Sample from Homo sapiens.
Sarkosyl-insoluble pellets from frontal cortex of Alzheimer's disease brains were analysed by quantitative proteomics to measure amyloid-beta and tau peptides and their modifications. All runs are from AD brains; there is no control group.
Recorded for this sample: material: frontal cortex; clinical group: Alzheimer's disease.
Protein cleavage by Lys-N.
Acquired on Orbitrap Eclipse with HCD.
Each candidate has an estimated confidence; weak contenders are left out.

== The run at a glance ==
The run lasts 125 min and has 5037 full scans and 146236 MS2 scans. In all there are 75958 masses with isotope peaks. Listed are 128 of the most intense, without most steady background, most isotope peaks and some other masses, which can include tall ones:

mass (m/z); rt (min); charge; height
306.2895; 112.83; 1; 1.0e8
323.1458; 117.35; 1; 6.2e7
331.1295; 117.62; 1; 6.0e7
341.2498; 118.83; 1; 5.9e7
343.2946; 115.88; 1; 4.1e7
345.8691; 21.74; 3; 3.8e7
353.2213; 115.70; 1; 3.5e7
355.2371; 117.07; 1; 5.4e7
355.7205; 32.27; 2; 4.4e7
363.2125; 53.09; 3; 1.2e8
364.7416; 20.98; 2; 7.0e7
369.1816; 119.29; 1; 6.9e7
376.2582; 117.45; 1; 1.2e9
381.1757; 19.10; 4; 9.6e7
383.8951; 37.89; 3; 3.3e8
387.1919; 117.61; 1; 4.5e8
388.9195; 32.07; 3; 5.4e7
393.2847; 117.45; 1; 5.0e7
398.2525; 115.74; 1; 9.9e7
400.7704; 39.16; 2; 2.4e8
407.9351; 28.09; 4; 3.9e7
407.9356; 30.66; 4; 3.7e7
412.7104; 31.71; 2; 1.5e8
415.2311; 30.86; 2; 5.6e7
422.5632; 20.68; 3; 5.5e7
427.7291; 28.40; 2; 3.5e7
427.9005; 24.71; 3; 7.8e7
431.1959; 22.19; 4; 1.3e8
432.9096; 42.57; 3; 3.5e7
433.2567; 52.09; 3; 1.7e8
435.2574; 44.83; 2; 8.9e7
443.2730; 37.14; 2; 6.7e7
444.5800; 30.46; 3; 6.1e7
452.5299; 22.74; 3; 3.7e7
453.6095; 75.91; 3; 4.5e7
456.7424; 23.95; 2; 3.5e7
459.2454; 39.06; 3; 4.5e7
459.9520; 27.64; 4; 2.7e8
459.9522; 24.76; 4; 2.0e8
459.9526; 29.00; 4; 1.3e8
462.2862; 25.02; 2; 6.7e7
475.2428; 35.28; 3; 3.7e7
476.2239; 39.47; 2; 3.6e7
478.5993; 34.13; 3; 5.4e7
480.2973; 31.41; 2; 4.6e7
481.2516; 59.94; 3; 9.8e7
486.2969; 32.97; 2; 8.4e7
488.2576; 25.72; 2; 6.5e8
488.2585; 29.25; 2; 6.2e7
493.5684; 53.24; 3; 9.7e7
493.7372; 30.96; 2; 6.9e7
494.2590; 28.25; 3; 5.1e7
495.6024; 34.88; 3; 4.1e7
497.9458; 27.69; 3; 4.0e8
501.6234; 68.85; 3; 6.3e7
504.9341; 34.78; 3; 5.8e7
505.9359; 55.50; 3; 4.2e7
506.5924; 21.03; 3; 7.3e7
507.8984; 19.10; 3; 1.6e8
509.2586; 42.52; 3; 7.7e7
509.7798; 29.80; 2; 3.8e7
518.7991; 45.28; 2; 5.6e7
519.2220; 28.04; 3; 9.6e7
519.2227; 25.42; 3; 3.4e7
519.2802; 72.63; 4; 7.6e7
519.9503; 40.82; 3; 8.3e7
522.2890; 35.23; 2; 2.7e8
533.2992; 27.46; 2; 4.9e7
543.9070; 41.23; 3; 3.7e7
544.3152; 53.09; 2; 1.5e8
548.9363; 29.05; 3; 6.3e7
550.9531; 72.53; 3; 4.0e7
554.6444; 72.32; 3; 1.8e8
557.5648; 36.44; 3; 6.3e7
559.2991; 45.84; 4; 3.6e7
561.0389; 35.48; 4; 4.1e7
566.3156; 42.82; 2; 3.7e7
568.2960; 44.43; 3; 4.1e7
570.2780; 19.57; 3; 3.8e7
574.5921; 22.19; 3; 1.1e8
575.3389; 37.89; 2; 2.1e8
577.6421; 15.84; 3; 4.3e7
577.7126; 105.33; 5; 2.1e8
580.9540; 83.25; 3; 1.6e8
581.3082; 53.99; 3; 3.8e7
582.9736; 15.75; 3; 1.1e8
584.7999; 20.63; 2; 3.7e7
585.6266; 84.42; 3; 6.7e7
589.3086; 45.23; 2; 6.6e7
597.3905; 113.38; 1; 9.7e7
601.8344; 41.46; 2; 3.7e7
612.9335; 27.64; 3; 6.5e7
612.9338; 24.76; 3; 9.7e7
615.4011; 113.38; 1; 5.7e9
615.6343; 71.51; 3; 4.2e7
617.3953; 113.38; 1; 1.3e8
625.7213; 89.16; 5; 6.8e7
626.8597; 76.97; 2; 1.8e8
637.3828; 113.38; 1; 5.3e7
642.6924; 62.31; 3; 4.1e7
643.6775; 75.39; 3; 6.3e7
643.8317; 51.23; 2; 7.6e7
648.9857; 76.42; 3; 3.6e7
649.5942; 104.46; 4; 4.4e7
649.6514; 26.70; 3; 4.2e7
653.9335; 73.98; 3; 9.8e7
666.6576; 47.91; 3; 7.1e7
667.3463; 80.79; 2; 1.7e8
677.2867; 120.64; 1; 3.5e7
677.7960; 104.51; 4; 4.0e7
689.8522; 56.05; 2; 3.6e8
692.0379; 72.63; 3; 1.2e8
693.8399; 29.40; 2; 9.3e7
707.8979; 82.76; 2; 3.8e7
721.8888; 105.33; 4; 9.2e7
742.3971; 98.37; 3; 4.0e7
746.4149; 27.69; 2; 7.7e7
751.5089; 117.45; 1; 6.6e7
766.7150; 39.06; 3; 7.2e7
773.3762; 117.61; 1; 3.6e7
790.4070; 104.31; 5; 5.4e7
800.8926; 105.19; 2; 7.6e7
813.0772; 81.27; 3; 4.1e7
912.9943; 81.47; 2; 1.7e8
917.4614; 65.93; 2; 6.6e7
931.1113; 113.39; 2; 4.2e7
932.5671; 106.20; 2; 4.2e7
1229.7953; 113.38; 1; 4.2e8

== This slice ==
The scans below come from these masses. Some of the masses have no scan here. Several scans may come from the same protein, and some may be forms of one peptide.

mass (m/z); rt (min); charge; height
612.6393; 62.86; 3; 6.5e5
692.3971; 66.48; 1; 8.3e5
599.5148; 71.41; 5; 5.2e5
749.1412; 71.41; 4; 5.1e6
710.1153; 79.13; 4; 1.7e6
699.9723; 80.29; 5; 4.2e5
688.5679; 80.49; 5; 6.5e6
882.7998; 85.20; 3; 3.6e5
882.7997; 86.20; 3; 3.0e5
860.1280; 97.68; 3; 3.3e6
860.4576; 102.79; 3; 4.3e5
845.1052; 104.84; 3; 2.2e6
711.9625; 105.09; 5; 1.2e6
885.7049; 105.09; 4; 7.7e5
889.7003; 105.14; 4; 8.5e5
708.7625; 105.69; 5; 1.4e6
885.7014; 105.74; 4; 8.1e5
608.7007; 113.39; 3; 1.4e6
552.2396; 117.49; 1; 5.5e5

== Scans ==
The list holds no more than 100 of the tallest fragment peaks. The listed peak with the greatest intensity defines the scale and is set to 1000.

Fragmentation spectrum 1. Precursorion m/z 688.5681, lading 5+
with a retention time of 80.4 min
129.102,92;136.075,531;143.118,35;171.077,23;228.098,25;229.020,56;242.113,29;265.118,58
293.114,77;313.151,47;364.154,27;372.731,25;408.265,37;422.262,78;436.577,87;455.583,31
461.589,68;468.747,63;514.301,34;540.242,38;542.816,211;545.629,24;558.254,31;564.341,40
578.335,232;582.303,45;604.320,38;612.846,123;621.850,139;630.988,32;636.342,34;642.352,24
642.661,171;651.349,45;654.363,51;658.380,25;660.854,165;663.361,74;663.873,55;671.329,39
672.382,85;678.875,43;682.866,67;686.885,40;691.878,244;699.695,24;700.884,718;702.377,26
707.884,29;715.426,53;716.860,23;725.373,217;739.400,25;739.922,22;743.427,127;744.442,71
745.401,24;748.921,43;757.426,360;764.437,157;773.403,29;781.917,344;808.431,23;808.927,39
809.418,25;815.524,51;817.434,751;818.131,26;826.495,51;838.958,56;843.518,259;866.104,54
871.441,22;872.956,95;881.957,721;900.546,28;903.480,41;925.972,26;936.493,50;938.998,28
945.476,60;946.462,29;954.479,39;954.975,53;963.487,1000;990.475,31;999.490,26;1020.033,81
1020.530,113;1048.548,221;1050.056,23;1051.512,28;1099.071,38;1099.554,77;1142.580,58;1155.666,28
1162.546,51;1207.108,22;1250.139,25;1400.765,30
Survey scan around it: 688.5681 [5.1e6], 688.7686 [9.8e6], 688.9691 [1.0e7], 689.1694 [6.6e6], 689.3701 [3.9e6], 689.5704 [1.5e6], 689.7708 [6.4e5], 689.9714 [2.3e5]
Call: KGLFRAAVPSGASTGIYEALELRDGDKQRYLG, probability 0.99
Fragment ions: 136.075: imm. Y; 242.113: internal PSG; 265.118: internal YE-CO; 293.114: internal YE; 313.151: internal PSGA; 372.731: b7(2+); 422.262: b8(2+); 468.747: y8(2+); 514.301: b10(2+); 542.816: b11(2+); 578.335: b12(2+); 612.846: b13-H2O(2+); 621.850: b13(2+); 636.342: y5; 642.661: y16(3+); 660.854: y11(2+); 691.878: b15-H2O(2+); 700.884: b15(2+); 716.860: y12-NH3(2+); 725.373: y12(2+); 748.921: b16-NH3(2+); 757.426: b16(2+); 764.437: y6; 773.403: y13-NH3(2+); 781.917: y13(2+); 808.431: y14-H2O(2+); 808.927: y14-NH3(2+); 815.524: a8; 817.434: y14(2+); 826.495: b8-NH3; 838.958: b17(2+); 843.518: b8; 866.104: y24(3+); 872.956: y15-H2O(2+); 881.957: y15(2+); 903.480: b18(2+); 936.493: y8; 938.998: b19(2+); 954.479: y16-H2O(2+); 954.975: y16-NH3(2+); 963.487: y16(2+); 1020.033: y17(2+); 1020.530: y17(2+) iso1; 1048.548: y18(2+); 1051.512: y9; 1099.071: y19(2+); 1142.580: y20(2+); 1155.666: b12; 1400.765: b15

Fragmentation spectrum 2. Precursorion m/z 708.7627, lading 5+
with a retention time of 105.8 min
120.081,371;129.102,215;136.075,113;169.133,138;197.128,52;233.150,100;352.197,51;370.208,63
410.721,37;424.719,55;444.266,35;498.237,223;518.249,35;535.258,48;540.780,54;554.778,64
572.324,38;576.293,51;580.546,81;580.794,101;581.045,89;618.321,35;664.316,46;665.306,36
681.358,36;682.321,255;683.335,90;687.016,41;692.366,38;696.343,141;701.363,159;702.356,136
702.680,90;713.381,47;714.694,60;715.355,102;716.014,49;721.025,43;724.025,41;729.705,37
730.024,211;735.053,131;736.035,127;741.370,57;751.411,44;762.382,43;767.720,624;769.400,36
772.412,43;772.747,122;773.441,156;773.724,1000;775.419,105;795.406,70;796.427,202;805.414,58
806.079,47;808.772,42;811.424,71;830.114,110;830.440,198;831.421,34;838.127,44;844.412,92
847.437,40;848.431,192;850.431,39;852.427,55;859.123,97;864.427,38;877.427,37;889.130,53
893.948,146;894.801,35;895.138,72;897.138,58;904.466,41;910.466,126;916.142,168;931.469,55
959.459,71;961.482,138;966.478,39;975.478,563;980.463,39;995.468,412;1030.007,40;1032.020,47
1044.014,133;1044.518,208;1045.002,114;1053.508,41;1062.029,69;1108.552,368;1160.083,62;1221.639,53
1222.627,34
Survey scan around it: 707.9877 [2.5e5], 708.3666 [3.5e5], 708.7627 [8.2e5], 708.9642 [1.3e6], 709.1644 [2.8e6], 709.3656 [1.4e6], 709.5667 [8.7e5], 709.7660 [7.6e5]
Call: KLAMQEFM[Oxidation]ILPVGAESFRDAMRLGAEVYHTL, probability 0.90
Fragment ions: 120.081: imm. F; 136.075: imm. Y; 233.150: y2; 352.197: y3-H2O; 370.208: y3; 424.719: b7(2+); 444.266: b4; 498.237: b8(2+); 554.778: b9(2+); 572.324: b5; 701.363: b6; 741.370: y20(3+); 773.724: y21(3+); 811.424: y22(3+); 848.431: b7; 931.469: b8-CH4SO; 995.468: b8; 1053.508: y19-NH3(2+); 1062.029: y19(2+); 1108.552: b9; 1160.083: y21(2+); 1221.639: b10

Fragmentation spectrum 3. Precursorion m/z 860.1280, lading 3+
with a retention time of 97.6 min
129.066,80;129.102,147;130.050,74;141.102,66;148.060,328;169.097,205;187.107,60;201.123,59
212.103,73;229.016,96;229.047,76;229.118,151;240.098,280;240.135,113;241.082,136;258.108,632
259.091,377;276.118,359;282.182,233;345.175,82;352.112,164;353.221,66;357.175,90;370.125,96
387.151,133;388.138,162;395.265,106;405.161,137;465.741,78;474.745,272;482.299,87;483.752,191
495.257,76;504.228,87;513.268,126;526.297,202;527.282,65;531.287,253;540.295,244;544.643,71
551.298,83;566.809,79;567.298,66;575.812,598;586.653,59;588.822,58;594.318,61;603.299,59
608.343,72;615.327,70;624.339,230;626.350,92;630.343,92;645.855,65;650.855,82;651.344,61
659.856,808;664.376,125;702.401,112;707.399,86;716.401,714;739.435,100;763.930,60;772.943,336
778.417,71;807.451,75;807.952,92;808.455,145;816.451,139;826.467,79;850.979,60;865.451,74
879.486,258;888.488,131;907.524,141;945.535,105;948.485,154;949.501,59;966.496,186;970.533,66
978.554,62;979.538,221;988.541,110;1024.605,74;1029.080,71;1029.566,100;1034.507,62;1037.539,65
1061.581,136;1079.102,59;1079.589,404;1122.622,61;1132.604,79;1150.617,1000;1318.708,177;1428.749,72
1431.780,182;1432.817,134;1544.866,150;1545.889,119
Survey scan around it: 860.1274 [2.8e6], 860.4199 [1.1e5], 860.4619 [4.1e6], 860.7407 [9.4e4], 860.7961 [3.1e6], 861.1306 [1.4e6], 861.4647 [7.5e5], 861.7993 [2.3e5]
Call: KAVDHINSTIAPALISSGLSVVEQE, probability 0.99
Fragment ions: 130.050: y1-H2O; 141.102: b3-H2O(2+); 148.060: y1; 169.097: internal AP; 187.107: internal SV; 201.123: internal IS; 229.118: internal VE; 240.135: internal APA; 258.108: y2-H2O; 259.091: y2-NH3; 276.118: y2; 282.182: b3-NH3; 345.175: internal ISSG; 357.175: internal VEQ; 387.151: y3-H2O; 388.138: y3-NH3; 395.265: internal PALI; 405.161: y3; 474.745: b9-H2O(2+); 482.299: internal PALIS; 483.752: b9(2+); 504.228: y4; 531.287: b10-H2O(2+); 540.295: b10(2+); 551.298: b5; 566.809: b11-H2O(2+); 567.298: b11-NH3(2+); 575.812: b11(2+); 603.299: y5; 615.327: b12-H2O(2+); 624.339: b12(2+); 650.855: b13-H2O(2+); 651.344: b13-NH3(2+); 659.856: b13(2+); 664.376: b6; 707.399: b14-H2O(2+); 716.401: b14(2+); 763.930: b15-H2O(2+); 772.943: b15(2+); 778.417: b7; 807.451: b16-H2O(2+); 807.952: b16-NH3(2+); 808.455: b16-NH3(2+) iso1; 816.451: b16(2+); 865.451: b8; 879.486: b18-H2O(2+); 888.488: b18(2+); 948.485: b9-H2O; 966.496: b9; 979.538: b20-H2O(2+); 988.541: b20(2+); 1029.080: b21-H2O(2+); 1029.566: b21-NH3(2+); 1034.507: y10; 1061.581: b10-H2O; 1079.102: b22-NH3(2+); 1079.589: b10; 1122.622: a11; 1132.604: b11-H2O; 1150.617: b11; 1318.708: b13; 1428.749: y14; 1431.780: b14; 1544.866: b15

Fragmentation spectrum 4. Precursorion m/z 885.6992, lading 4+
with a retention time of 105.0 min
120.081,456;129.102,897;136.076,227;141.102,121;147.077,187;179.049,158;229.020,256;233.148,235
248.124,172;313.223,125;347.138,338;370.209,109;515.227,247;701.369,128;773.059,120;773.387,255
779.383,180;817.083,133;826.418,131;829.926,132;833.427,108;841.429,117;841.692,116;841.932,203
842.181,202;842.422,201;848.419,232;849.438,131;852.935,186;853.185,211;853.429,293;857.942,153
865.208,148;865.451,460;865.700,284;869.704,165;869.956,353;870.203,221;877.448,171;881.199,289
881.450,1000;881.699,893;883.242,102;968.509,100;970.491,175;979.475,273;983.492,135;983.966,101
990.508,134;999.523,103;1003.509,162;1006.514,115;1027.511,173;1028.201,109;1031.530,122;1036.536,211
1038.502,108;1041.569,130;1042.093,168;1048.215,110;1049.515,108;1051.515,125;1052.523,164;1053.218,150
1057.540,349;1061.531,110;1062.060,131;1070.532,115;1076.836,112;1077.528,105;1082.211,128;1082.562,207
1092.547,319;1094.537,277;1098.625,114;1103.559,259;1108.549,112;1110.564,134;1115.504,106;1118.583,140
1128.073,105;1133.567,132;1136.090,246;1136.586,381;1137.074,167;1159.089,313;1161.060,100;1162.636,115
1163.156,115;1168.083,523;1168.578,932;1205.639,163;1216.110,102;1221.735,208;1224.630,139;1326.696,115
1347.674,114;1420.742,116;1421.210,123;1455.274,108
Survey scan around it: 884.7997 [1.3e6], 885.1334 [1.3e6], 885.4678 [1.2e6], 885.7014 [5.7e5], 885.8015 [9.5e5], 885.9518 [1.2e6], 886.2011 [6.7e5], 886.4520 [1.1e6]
Same neutral mass as scan 2, at another charge. A modification may sit on another residue here, which would move the fragments between the two sites. Recurring here: scan 2's b6, b7, y2 and y3.
Call: KLAMQEFMILPVGAESFRDAM[Oxidation]RLGAEVYHTL, probability 0.90
Fragment ions: 120.081: imm. F; 136.076: imm. Y; 233.148: y2; 313.223: b3; 370.209: y3; 701.369: b6; 829.926: b15(2+); 848.419: b7; 869.704: p-CH4SO(4+); 869.956: p-CH4SO(4+) iso1; 870.203: p-CH4SO(4+) iso2; 881.199: p-H2O(4+); 881.450: p-NH3(4+); 881.699: p-NH3(4+) iso1; 979.475: b8; 1057.540: b28(3+); 1082.562: b19(2+); 1092.547: b9; 1110.564: y20-H2O(2+); 1159.089: y21-H2O(2+); 1168.083: y21(2+); 1168.578: y21(2+) iso1; 1205.639: b10; 1216.110: y22-NH3(2+); 1224.630: y22(2+)

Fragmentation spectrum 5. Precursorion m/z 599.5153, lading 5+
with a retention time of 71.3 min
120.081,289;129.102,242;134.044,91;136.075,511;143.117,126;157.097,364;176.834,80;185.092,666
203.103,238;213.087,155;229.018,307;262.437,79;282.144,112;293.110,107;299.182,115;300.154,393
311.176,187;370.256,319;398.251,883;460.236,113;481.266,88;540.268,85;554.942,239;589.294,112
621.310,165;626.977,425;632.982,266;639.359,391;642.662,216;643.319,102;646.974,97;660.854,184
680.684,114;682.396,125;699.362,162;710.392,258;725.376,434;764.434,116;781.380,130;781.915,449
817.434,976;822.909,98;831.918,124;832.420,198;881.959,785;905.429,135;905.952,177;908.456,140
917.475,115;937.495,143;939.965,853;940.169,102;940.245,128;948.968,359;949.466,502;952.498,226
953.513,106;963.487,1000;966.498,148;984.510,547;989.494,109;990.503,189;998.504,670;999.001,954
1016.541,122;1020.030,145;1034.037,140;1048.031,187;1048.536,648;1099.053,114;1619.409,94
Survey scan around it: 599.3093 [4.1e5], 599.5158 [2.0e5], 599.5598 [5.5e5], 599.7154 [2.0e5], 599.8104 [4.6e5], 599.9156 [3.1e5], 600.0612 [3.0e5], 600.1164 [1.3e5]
Relative to scan 1, the neutral mass is about 445.26 Da lighter. The peaks in common include scan 1's y13(2+), y14(2+), y15(2+), y16(2+), y16(3+), y17(2+), y18(2+) and y19(2+). Shifted by that mass: that scan's b8 to 398.251 (b4 here), b12 to 710.392 (b8 here).
Call: RAAVPSGASTGIYEALELRDGDKQRYLG, probability 0.99
Fragment ions: 136.075: imm. Y; 299.182: b3; 311.176: b7-H2O(2+); 370.256: a4; 398.251: b4; 460.236: y8-NH3(2+); 639.359: b7; 642.662: y16(3+); 660.854: y11(2+); 682.396: a8; 699.362: y18(3+); 710.392: b8; 725.376: y12(2+); 764.434: y6; 781.915: y13(2+); 817.434: y14(2+); 881.959: y15(2+); 937.495: b11-H2O; 963.487: y16(2+); 1020.030: y17(2+); 1048.536: y18(2+); 1099.053: y19(2+)

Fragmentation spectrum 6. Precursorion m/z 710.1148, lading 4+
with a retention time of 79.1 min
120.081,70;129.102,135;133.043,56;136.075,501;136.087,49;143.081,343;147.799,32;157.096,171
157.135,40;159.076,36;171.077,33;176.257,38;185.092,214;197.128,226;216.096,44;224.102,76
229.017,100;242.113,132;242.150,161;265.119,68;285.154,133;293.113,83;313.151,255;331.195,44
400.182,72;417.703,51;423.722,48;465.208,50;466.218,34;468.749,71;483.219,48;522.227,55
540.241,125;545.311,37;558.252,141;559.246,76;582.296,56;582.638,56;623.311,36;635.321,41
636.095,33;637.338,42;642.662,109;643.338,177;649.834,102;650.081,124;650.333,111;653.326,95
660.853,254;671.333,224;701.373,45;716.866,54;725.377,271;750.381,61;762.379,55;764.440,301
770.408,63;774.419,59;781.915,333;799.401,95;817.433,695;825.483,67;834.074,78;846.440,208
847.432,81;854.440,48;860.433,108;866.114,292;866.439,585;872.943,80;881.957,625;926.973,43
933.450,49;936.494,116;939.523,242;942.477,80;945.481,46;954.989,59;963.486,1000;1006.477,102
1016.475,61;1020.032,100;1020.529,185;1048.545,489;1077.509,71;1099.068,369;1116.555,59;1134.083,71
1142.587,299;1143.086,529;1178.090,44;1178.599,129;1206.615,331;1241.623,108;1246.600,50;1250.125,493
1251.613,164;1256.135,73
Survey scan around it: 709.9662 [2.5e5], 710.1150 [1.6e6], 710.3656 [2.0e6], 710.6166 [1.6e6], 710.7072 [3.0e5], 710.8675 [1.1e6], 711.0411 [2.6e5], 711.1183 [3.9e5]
Compared with scan 5, this peptide measures about 156.11 Da lighter. The peaks in common include scan 5's y13(2+), y14(2+), y15(2+), y16(2+), y16(3+), y17(2+), y18(2+) and y19(2+).
Call: AAVPSGASTGIYEALELRDGDKQRYLG, probability 0.99
Fragment ions: 136.075: imm. Y; 143.081: b2; 157.096: internal PS-CO; 159.076: internal AS; 185.092: internal PS; 197.128: internal VP; 216.096: internal SGA; 224.102: internal PSG-H2O; 242.113: internal PSG; 242.150: b3; 265.119: internal YE-CO; 293.113: internal YE; 313.151: internal PSGA; 400.182: internal PSGAS; 468.749: y8(2+); 623.311: b8-H2O; 642.662: y16(3+); 649.834: y24(4+); 650.081: y24(4+) iso1; 650.333: y24(4+) iso2; 660.853: y11(2+); 716.866: y12-NH3(2+); 725.377: y12(2+); 764.440: y6; 781.915: y13(2+); 799.401: b10; 817.433: y14(2+); 866.114: y24(3+); 872.943: y15-H2O(2+); 881.957: y15(2+); 936.494: y8; 942.477: b19-H2O(2+); 954.989: y16-NH3(2+); 963.486: y16(2+); 1020.032: y17(2+); 1020.529: y17(2+) iso1; 1048.545: y18(2+); 1099.068: y19(2+); 1134.083: y20-NH3(2+); 1142.587: y20(2+); 1143.086: y20(2+) iso1; 1178.090: y21(2+); 1206.615: y22(2+); 1241.623: y23-NH3(2+); 1250.125: y23(2+)

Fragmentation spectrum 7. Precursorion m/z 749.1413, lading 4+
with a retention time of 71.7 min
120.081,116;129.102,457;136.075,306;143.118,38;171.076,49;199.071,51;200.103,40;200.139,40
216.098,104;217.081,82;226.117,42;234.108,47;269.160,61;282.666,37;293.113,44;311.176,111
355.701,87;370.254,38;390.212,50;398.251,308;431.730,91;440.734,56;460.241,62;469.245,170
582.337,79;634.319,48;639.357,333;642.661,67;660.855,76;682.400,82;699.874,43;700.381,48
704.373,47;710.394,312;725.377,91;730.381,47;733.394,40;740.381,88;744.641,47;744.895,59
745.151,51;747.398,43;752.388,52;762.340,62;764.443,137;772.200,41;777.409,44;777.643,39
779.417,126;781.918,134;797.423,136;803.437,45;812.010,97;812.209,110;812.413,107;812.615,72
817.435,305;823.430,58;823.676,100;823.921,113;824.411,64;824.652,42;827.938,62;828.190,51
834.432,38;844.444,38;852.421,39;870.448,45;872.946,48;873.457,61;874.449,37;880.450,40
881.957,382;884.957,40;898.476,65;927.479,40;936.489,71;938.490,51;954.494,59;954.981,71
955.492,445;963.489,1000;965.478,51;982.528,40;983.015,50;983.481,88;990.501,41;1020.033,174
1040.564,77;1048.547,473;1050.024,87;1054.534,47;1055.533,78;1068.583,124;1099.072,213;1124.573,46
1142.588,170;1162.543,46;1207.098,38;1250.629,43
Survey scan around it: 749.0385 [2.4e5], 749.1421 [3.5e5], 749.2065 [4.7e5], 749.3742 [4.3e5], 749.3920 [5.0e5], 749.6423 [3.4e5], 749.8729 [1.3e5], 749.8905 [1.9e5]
Same neutral mass as scan 5, at another charge and at about the same time. Shared peaks include that scan's y13(2+), y14(2+), y15(2+), y16(2+), y16(3+), y17(2+), y18(2+) and y19(2+).
Call: RAAVPSGASTGIYEALELRDGDKQRYLG, probability 0.99
Fragment ions: 136.075: imm. Y; 216.098: internal SGA; 282.666: b6-H2O(2+); 293.113: internal YE; 311.176: b7-H2O(2+); 355.701: b8(2+); 370.254: a4; 390.212: b9-H2O(2+); 398.251: b4; 431.730: y7-NH3(2+); 440.734: b10-H2O(2+); 469.245: b11-H2O(2+); 582.337: b6; 639.357: b7; 642.661: y16(3+); 660.855: y11(2+); 682.400: a8; 710.394: b8; 725.377: y12(2+); 744.641: p-H2O(4+); 744.895: p-H2O(4+) iso1; 745.151: p-H2O(4+) iso2; 764.443: y6; 779.417: b9-H2O; 781.918: y13(2+); 797.423: b9; 817.435: y14(2+); 872.946: y15-H2O(2+); 881.957: y15(2+); 884.957: b18-H2O(2+); 898.476: b10; 936.489: y8; 954.494: y16-H2O(2+); 954.981: y16-NH3(2+); 955.492: b11; 963.489: y16(2+); 1020.033: y17(2+); 1048.547: y18(2+); 1068.583: b12; 1099.072: y19(2+); 1142.588: y20(2+)

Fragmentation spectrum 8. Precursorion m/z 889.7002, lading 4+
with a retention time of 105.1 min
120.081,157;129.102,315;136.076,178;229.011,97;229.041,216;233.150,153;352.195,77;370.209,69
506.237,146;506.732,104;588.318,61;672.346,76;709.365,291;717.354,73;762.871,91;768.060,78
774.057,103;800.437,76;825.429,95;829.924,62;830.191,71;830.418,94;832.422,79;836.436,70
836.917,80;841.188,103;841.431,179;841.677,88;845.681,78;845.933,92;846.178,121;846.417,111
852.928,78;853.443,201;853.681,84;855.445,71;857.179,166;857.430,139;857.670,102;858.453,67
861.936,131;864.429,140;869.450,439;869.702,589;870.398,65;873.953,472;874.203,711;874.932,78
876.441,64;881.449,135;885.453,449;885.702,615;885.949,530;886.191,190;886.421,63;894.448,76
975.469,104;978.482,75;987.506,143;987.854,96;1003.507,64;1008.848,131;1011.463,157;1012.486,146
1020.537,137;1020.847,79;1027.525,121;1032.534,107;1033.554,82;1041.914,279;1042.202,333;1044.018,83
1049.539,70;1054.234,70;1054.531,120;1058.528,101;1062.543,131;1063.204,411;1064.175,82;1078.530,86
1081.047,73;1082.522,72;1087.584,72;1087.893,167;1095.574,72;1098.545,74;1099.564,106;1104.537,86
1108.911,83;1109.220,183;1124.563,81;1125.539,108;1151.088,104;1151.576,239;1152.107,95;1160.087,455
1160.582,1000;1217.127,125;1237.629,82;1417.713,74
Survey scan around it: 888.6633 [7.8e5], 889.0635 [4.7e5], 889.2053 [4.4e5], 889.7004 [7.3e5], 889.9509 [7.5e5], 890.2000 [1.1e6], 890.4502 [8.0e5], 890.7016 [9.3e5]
Compared with scan 2, the neutral mass is about 15.99 Da heavier. The peaks in common include that scan's y2, y3 and y21(2+). Moved by the same mass, divided by the ion's charge: that scan's b5 to 588.318, b6 to 717.354, b7 to 864.429, b8 to 1011.463, b8(2+) to 506.237.
Call: KLAM[Oxidation]QEFM[Oxidation]ILPVGAESFRDAMRLGAEVYHTL, probability 0.90
Fragment ions: 120.081: imm. F; 136.076: imm. Y; 233.150: y2; 352.195: y3-H2O; 370.209: y3; 506.237: b8(2+); 588.318: b5; 672.346: y12-NH3(2+); 717.354: b6; 832.422: y7; 836.436: a7; 845.933: b15(2+); 846.417: b7-H2O; 864.429: b7; 881.449: y15-NH3(2+); 885.453: p-NH3(4+); 885.702: p-NH3(4+) iso1; 885.949: p-NH3(4+) iso2; 1011.463: b8; 1098.545: b19(2+); 1151.088: y21-H2O(2+); 1151.576: y21-NH3(2+); 1160.087: y21(2+); 1160.582: y21(2+) iso1; 1237.629: b10

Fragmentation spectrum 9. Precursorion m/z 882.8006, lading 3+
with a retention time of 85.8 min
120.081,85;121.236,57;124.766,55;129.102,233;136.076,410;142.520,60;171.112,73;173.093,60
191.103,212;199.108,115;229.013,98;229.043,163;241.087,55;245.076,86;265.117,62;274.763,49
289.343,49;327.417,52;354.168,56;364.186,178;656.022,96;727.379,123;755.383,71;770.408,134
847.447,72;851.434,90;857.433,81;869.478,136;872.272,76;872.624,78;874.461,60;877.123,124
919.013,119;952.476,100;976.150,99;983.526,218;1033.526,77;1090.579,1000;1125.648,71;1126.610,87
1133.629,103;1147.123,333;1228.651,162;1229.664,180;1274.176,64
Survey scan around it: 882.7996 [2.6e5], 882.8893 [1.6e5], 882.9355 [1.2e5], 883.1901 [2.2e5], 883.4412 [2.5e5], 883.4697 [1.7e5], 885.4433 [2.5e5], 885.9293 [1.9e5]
Call: KIWAREILDSRGNPTVEVDLYTA, probability 0.90
Fragment ions: 136.076: imm. Y; 171.112: internal PT-CO; 173.093: y2-H2O; 191.103: y2; 199.108: internal PT; 265.117: internal YT; 354.168: y3; 869.478: b15(2+); 877.123: p-NH3(3+); 919.013: b16(2+); 983.526: b17(2+); 1090.579: b19(2+); 1125.648: b9; 1147.123: b20(2+); 1228.651: b21(2+)

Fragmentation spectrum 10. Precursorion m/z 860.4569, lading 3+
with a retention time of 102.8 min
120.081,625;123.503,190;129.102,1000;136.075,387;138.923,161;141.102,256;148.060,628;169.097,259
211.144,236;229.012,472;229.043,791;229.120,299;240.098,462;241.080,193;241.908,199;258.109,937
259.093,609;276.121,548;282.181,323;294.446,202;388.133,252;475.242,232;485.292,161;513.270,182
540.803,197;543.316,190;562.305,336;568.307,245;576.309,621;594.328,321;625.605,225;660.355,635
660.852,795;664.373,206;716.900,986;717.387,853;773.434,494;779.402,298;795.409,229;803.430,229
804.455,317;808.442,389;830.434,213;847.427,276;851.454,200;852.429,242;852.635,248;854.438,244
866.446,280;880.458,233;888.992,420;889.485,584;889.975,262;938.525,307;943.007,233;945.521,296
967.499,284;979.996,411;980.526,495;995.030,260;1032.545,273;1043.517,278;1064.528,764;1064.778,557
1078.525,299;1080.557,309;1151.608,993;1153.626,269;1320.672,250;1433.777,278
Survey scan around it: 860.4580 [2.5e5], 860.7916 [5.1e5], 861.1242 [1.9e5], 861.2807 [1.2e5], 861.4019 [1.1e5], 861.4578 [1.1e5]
Compared with scan 3, this peptide measures about 0.99 Da heavier. Shared peaks include scan 3's b6, y1 and y2. Shifted by that mass: that scan's b7 to 779.402, b8 to 866.446, b9 to 967.499, b10 to 1080.557, b11 to 1151.608.
Call: KAVDHIN[Deamidated]STIAPALISSGLSVVEQE, probability 0.95
Fragment ions: 141.102: b3-H2O(2+); 148.060: y1; 169.097: internal AP; 229.120: internal IN[Deamidated]; 258.109: y2-H2O; 259.093: y2-NH3; 276.121: y2; 282.181: b3-NH3; 388.133: y3-NH3; 475.242: b9-H2O(2+); 576.309: b11(2+); 660.355: b13(2+); 660.852: b13(2+) iso1; 664.373: b6; 716.900: b14(2+); 773.434: b15(2+); 779.402: b7; 803.430: y7; 808.442: b16-NH3(2+); 851.454: b17-H2O(2+); 854.438: p-H2O(3+); 866.446: b8; 880.458: b18-NH3(2+); 888.992: b18(2+); 945.521: b19(2+); 967.499: b9; 980.526: b20-NH3(2+); 1080.557: b10; 1151.608: b11

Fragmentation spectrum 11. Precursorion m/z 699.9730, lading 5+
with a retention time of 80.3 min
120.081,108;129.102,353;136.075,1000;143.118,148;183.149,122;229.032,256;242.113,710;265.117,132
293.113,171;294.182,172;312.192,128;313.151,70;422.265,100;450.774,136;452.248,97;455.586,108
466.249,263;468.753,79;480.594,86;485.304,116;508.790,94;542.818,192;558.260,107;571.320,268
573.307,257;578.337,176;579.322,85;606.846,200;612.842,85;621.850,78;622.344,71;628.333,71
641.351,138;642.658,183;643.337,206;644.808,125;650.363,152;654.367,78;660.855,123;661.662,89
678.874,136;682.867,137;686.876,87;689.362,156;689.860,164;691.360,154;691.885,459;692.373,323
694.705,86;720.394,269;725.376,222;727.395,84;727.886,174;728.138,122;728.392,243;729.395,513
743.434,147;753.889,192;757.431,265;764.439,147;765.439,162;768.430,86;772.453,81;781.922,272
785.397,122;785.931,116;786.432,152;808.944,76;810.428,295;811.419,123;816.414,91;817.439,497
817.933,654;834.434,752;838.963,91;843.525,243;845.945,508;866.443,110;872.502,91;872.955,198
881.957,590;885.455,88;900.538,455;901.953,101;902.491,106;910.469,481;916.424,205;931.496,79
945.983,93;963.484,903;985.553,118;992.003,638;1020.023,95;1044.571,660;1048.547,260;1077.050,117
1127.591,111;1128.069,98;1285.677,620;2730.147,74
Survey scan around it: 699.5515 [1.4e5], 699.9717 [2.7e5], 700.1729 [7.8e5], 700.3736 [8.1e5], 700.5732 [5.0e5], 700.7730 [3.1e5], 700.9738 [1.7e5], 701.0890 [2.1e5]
Call: KGLFRAAVPSGASTGIYE[Carbamidomethyl]ALELRDGDKQRYLG, probability 0.20; alternatively KGLFRAAVPSGASTGIYEALE[Carbamidomethyl]LRDGDKQRYLG, probability 0.10; alternatively KGLFRAAVPSGASTGIYEALELRD[Carbamidomethyl]GDKQRYLG, probability 0.05; alternatively something unlisted, probability 0.65
The doubt is over which residue is modified.
Fragment ions, assuming the first: 120.081: imm. F; 136.075: imm. Y; 242.113: internal PSG; 313.151: internal PSGA; 422.265: b8(2+); 468.753: y8(2+); 542.818: b11(2+); 578.337: b12(2+); 612.842: b13-H2O(2+); 621.850: b13(2+); 660.855: y11(2+); 661.662: y16(3+); 691.885: b15-H2O(2+); 692.373: b15-NH3(2+); 725.376: y12(2+); 757.431: b16(2+); 764.439: y6; 781.922: y13(2+); 817.439: y14(2+); 817.933: y14(2+) iso1; 838.963: b17(2+); 843.525: b8; 901.953: y15-NH3(2+); 910.469: y15(2+); 992.003: y16(2+); 1048.547: y17(2+); 1077.050: y18(2+); 1127.591: y19(2+)

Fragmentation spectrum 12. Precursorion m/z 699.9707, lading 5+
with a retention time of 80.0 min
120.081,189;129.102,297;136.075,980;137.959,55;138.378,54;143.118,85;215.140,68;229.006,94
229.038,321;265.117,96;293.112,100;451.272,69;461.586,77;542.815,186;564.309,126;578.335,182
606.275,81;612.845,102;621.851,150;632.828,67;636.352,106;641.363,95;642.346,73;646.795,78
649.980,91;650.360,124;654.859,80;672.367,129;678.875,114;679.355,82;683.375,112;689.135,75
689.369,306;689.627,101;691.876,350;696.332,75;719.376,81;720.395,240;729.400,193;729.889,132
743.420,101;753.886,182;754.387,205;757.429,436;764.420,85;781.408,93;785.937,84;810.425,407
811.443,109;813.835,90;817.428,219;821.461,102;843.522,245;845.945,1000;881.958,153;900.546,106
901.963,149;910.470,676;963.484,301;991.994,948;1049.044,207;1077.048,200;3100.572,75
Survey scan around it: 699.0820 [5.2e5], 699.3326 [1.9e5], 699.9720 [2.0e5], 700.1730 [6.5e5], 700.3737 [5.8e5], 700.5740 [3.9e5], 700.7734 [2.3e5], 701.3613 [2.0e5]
Call: KGLFRAAVPSGASTGIYEALELRDGDK[Carbamidomethyl]QRYLG, probability 0.35; alternatively something unlisted, probability 0.65
Fragment ions: 120.081: imm. F; 136.075: imm. Y; 265.117: internal YE-CO; 293.112: internal YE; 542.815: b11(2+); 564.309: y14(3+); 578.335: b12(2+); 612.845: b13-H2O(2+); 621.851: b13(2+); 632.828: y10(2+); 636.352: y5; 672.367: b14(2+); 689.369: y11(2+); 691.876: b15-H2O(2+); 753.886: y12(2+); 754.387: y12(2+) iso1; 757.429: b16(2+); 810.425: y13(2+); 821.461: y6; 843.522: b8; 845.945: y14(2+); 901.963: y15-NH3(2+); 910.470: y15(2+); 991.994: y16(2+); 1077.048: y18(2+)

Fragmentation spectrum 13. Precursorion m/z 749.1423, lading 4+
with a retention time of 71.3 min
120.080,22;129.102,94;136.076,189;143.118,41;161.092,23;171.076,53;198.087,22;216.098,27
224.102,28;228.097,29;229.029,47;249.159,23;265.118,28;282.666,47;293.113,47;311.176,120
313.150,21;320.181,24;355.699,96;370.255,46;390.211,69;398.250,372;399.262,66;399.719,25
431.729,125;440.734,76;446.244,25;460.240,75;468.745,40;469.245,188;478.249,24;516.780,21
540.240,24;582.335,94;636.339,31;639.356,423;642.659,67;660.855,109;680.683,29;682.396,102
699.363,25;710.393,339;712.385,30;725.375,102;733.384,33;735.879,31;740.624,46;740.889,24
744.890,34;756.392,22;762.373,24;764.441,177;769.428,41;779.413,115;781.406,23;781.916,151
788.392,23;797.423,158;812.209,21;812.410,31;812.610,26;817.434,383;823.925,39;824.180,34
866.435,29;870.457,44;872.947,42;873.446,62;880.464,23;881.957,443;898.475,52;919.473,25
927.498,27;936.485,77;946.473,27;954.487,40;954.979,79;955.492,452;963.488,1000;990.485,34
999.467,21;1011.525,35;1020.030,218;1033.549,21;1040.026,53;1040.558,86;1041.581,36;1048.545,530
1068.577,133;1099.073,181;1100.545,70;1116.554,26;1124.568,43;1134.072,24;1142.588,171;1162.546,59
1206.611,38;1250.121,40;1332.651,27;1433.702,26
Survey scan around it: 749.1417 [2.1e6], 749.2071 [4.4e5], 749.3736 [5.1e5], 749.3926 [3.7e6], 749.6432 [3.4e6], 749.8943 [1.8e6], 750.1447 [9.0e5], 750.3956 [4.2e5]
Same neutral mass as scan 5, in a different charge state and at about the same time. Recurring here: that scan's y14(2+), y15(2+), y16(2+), y16(3+), y17(2+), y18(2+), y18(3+) and y19(2+).
Call: RAAVPSGASTGIYEALELRDGDKQRYLG, probability 0.99
Fragment ions: 136.076: imm. Y; 198.087: internal SGA-H2O; 216.098: internal SGA; 265.118: internal YE-CO; 282.666: b6-H2O(2+); 293.113: internal YE; 311.176: b7-H2O(2+); 313.150: internal PSGA; 320.181: b7(2+); 355.699: b8(2+); 370.255: a4; 390.211: b9-H2O(2+); 398.250: b4; 431.729: y7-NH3(2+); 440.734: b10-H2O(2+); 460.240: y8-NH3(2+); 468.745: y8(2+); 469.245: b11-H2O(2+); 478.249: b11(2+); 582.335: b6; 636.339: y5; 639.356: b7; 642.659: y16(3+); 660.855: y11(2+); 682.396: a8; 699.363: y18(3+); 710.393: b8; 725.375: y12(2+); 744.890: p-NH3(4+); 764.441: y6; 769.428: a9; 779.413: b9-H2O; 781.916: y13(2+); 797.423: b9; 817.434: y14(2+); 872.947: y15-H2O(2+); 873.446: y15-NH3(2+); 880.464: b10-H2O; 881.957: y15(2+); 898.475: b10; 927.498: a11; 936.485: y8; 946.473: y27(3+); 954.487: y16-H2O(2+); 954.979: y16-NH3(2+); 955.492: b11; 963.488: y16(2+); 1011.525: y17-NH3(2+); 1020.030: y17(2+); 1040.026: y18-NH3(2+); 1048.545: y18(2+); 1068.577: b12; 1099.073: y19(2+); 1134.072: y20-NH3(2+); 1142.588: y20(2+); 1206.611: y22(2+); 1250.121: y23(2+)

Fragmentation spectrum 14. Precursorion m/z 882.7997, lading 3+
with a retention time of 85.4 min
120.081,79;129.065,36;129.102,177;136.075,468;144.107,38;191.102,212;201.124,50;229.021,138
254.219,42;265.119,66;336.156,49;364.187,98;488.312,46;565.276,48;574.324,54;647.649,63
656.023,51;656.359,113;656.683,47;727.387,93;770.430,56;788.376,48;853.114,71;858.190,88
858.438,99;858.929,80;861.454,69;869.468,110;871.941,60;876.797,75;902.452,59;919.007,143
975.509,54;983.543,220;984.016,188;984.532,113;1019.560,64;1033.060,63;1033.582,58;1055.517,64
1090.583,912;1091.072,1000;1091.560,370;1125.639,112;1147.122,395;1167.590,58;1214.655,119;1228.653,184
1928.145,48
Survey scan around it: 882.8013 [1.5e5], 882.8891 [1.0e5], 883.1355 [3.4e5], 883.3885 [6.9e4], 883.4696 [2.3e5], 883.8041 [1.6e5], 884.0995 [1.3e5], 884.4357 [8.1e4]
The same precursor as scan 9 and at about the same time. Shared peaks include that scan's b9, b15(2+), b16(2+), b17(2+), b19(2+), b20(2+), b21(2+) and y2.
Call: KIWAREILDSRGNPTVEVDLYTA, probability 0.90
Fragment ions: 136.075: imm. Y; 191.102: y2; 201.124: internal TV; 265.119: internal YT; 336.156: y3-H2O; 770.430: b13(2+); 869.468: b15(2+); 876.797: p-H2O(3+); 919.007: b16(2+); 983.543: b17(2+); 1033.060: b18(2+); 1090.583: b19(2+); 1125.639: b9; 1147.122: b20(2+); 1228.653: b21(2+)

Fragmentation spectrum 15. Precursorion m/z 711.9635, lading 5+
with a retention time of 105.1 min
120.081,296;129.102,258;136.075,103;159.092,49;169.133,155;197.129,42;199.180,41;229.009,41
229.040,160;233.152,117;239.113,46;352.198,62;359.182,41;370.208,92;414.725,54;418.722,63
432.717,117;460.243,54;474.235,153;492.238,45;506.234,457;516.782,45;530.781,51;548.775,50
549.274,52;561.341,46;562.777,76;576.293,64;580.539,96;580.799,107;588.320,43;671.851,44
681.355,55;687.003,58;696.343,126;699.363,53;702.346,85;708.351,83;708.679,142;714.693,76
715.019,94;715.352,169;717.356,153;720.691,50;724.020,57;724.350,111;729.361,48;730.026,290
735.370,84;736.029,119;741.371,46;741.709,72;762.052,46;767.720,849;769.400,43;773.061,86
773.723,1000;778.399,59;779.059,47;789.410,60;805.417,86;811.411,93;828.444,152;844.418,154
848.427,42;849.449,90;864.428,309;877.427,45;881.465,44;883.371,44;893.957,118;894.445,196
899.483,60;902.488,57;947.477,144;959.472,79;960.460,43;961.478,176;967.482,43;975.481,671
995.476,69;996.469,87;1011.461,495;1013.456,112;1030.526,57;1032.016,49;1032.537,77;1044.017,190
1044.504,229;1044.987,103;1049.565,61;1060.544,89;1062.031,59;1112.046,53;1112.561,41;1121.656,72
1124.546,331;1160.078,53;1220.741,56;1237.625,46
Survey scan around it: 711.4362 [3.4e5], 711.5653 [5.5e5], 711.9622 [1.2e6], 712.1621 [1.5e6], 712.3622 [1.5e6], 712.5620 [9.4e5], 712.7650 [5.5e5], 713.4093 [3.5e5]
Same neutral mass as scan 8, at another charge and at about the same time. Recurring here: scan 8's b6, b7, b8, b8(2+), b10, y2, y3 and y21(2+).
Call: KLAM[Oxidation]QEFM[Oxidation]ILPVGAESFRDAMRLGAEVYHTL, probability 0.90
Fragment ions: 120.081: imm. F; 136.075: imm. Y; 169.133: internal PV-CO; 197.129: internal PV; 233.152: y2; 239.113: internal HT; 352.198: y3-H2O; 359.182: b6(2+); 370.208: y3; 432.717: b7(2+); 506.234: b8(2+); 562.777: b9(2+); 588.320: b5; 671.851: y12-H2O(2+); 708.351: y19(3+); 717.356: b6; 729.361: y13-H2O(2+); 741.371: y20(3+); 741.709: y20(3+) iso1; 773.723: y21(3+); 811.411: y22(3+); 864.428: b7; 975.481: b26(3+); 1011.461: b8; 1032.016: b18-H2O(2+); 1060.544: b9-CH4SO; 1062.031: y19(2+); 1124.546: b9; 1160.078: y21(2+); 1237.625: b10

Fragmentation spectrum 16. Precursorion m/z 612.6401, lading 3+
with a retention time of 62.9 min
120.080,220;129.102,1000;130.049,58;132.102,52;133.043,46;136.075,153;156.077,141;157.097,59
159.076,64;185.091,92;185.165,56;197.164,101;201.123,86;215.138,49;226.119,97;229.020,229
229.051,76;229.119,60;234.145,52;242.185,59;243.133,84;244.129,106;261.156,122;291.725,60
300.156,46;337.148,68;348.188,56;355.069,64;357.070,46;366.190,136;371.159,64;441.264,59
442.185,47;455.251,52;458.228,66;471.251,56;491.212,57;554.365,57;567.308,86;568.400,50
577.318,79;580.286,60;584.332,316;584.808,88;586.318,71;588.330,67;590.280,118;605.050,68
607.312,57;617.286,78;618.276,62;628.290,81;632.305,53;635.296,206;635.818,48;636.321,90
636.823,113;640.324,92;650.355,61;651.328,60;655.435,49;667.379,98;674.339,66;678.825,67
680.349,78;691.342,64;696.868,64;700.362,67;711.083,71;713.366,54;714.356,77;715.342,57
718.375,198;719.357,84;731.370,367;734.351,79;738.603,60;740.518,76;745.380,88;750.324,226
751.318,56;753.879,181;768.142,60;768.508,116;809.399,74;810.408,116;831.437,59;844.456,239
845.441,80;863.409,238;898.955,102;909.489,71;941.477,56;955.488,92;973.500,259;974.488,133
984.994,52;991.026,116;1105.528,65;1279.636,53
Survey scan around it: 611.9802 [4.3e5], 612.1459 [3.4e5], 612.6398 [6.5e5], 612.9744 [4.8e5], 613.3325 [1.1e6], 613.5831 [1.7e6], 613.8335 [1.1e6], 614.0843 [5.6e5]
Call: KLDNLM[Oxidation]LELDGTENKS, probability 0.99
Fragment ions: 234.145: y2; 242.185: b2; 348.188: y3; 366.190: b6(2+); 471.251: b4; 567.308: b5-NH3; 584.332: b5; 617.286: y6-H2O; 618.276: y6-NH3; 635.296: y6; 667.379: b6-CH4SO; 680.349: b12(2+); 713.366: b6-H2O; 714.356: b6-NH3; 731.370: b6; 750.324: y7; 844.456: b7; 863.409: y8; 955.488: b8-H2O; 973.500: b8; 1105.528: y10

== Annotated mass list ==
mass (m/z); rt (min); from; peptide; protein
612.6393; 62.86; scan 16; KLDNLM[Oxidation]LELDGTENKS; ENO2
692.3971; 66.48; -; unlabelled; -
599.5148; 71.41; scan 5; RAAVPSGASTGIYEALELRDGDKQRYLG; ENO2
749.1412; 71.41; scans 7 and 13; RAAVPSGASTGIYEALELRDGDKQRYLG; ENO2
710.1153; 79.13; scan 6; AAVPSGASTGIYEALELRDGDKQRYLG; ENO2
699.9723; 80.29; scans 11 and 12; KGLFRAAVPSGASTGIYEALELRDGDK[Carbamidomethyl]QRYLG (only a guess); ENO2, if the peptide is right
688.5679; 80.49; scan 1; KGLFRAAVPSGASTGIYEALELRDGDKQRYLG; ENO2
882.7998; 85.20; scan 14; KIWAREILDSRGNPTVEVDLYTA; ENO2
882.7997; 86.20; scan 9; KIWAREILDSRGNPTVEVDLYTA; ENO2
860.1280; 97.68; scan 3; KAVDHINSTIAPALISSGLSVVEQE; ENO2
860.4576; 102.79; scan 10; KAVDHIN[Deamidated]STIAPALISSGLSVVEQE; ENO2
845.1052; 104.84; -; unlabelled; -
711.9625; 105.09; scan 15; KLAM[Oxidation]QEFM[Oxidation]ILPVGAESFRDAMRLGAEVYHTL; ENO2
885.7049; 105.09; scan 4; KLAMQEFMILPVGAESFRDAM[Oxidation]RLGAEVYHTL; ENO2
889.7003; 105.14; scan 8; KLAM[Oxidation]QEFM[Oxidation]ILPVGAESFRDAMRLGAEVYHTL; ENO2
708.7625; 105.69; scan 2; KLAMQEFM[Oxidation]ILPVGAESFRDAMRLGAEVYHTL; ENO2
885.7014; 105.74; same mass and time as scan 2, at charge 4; KLAMQEFM[Oxidation]ILPVGAESFRDAMRLGAEVYHTL; ENO2
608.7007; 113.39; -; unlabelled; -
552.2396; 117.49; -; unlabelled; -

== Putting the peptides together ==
- Scans 1, 2, 3, 4, 5, 6, 7, 8, 9, 10, 13, 14, 15 and 16: 7 peptides of Gamma-enolase (ENO2, P09104). These scans cover residues 5-59, 64-104 and 162-192 of its 434 residues. Scans 11 and 12 may belong here too.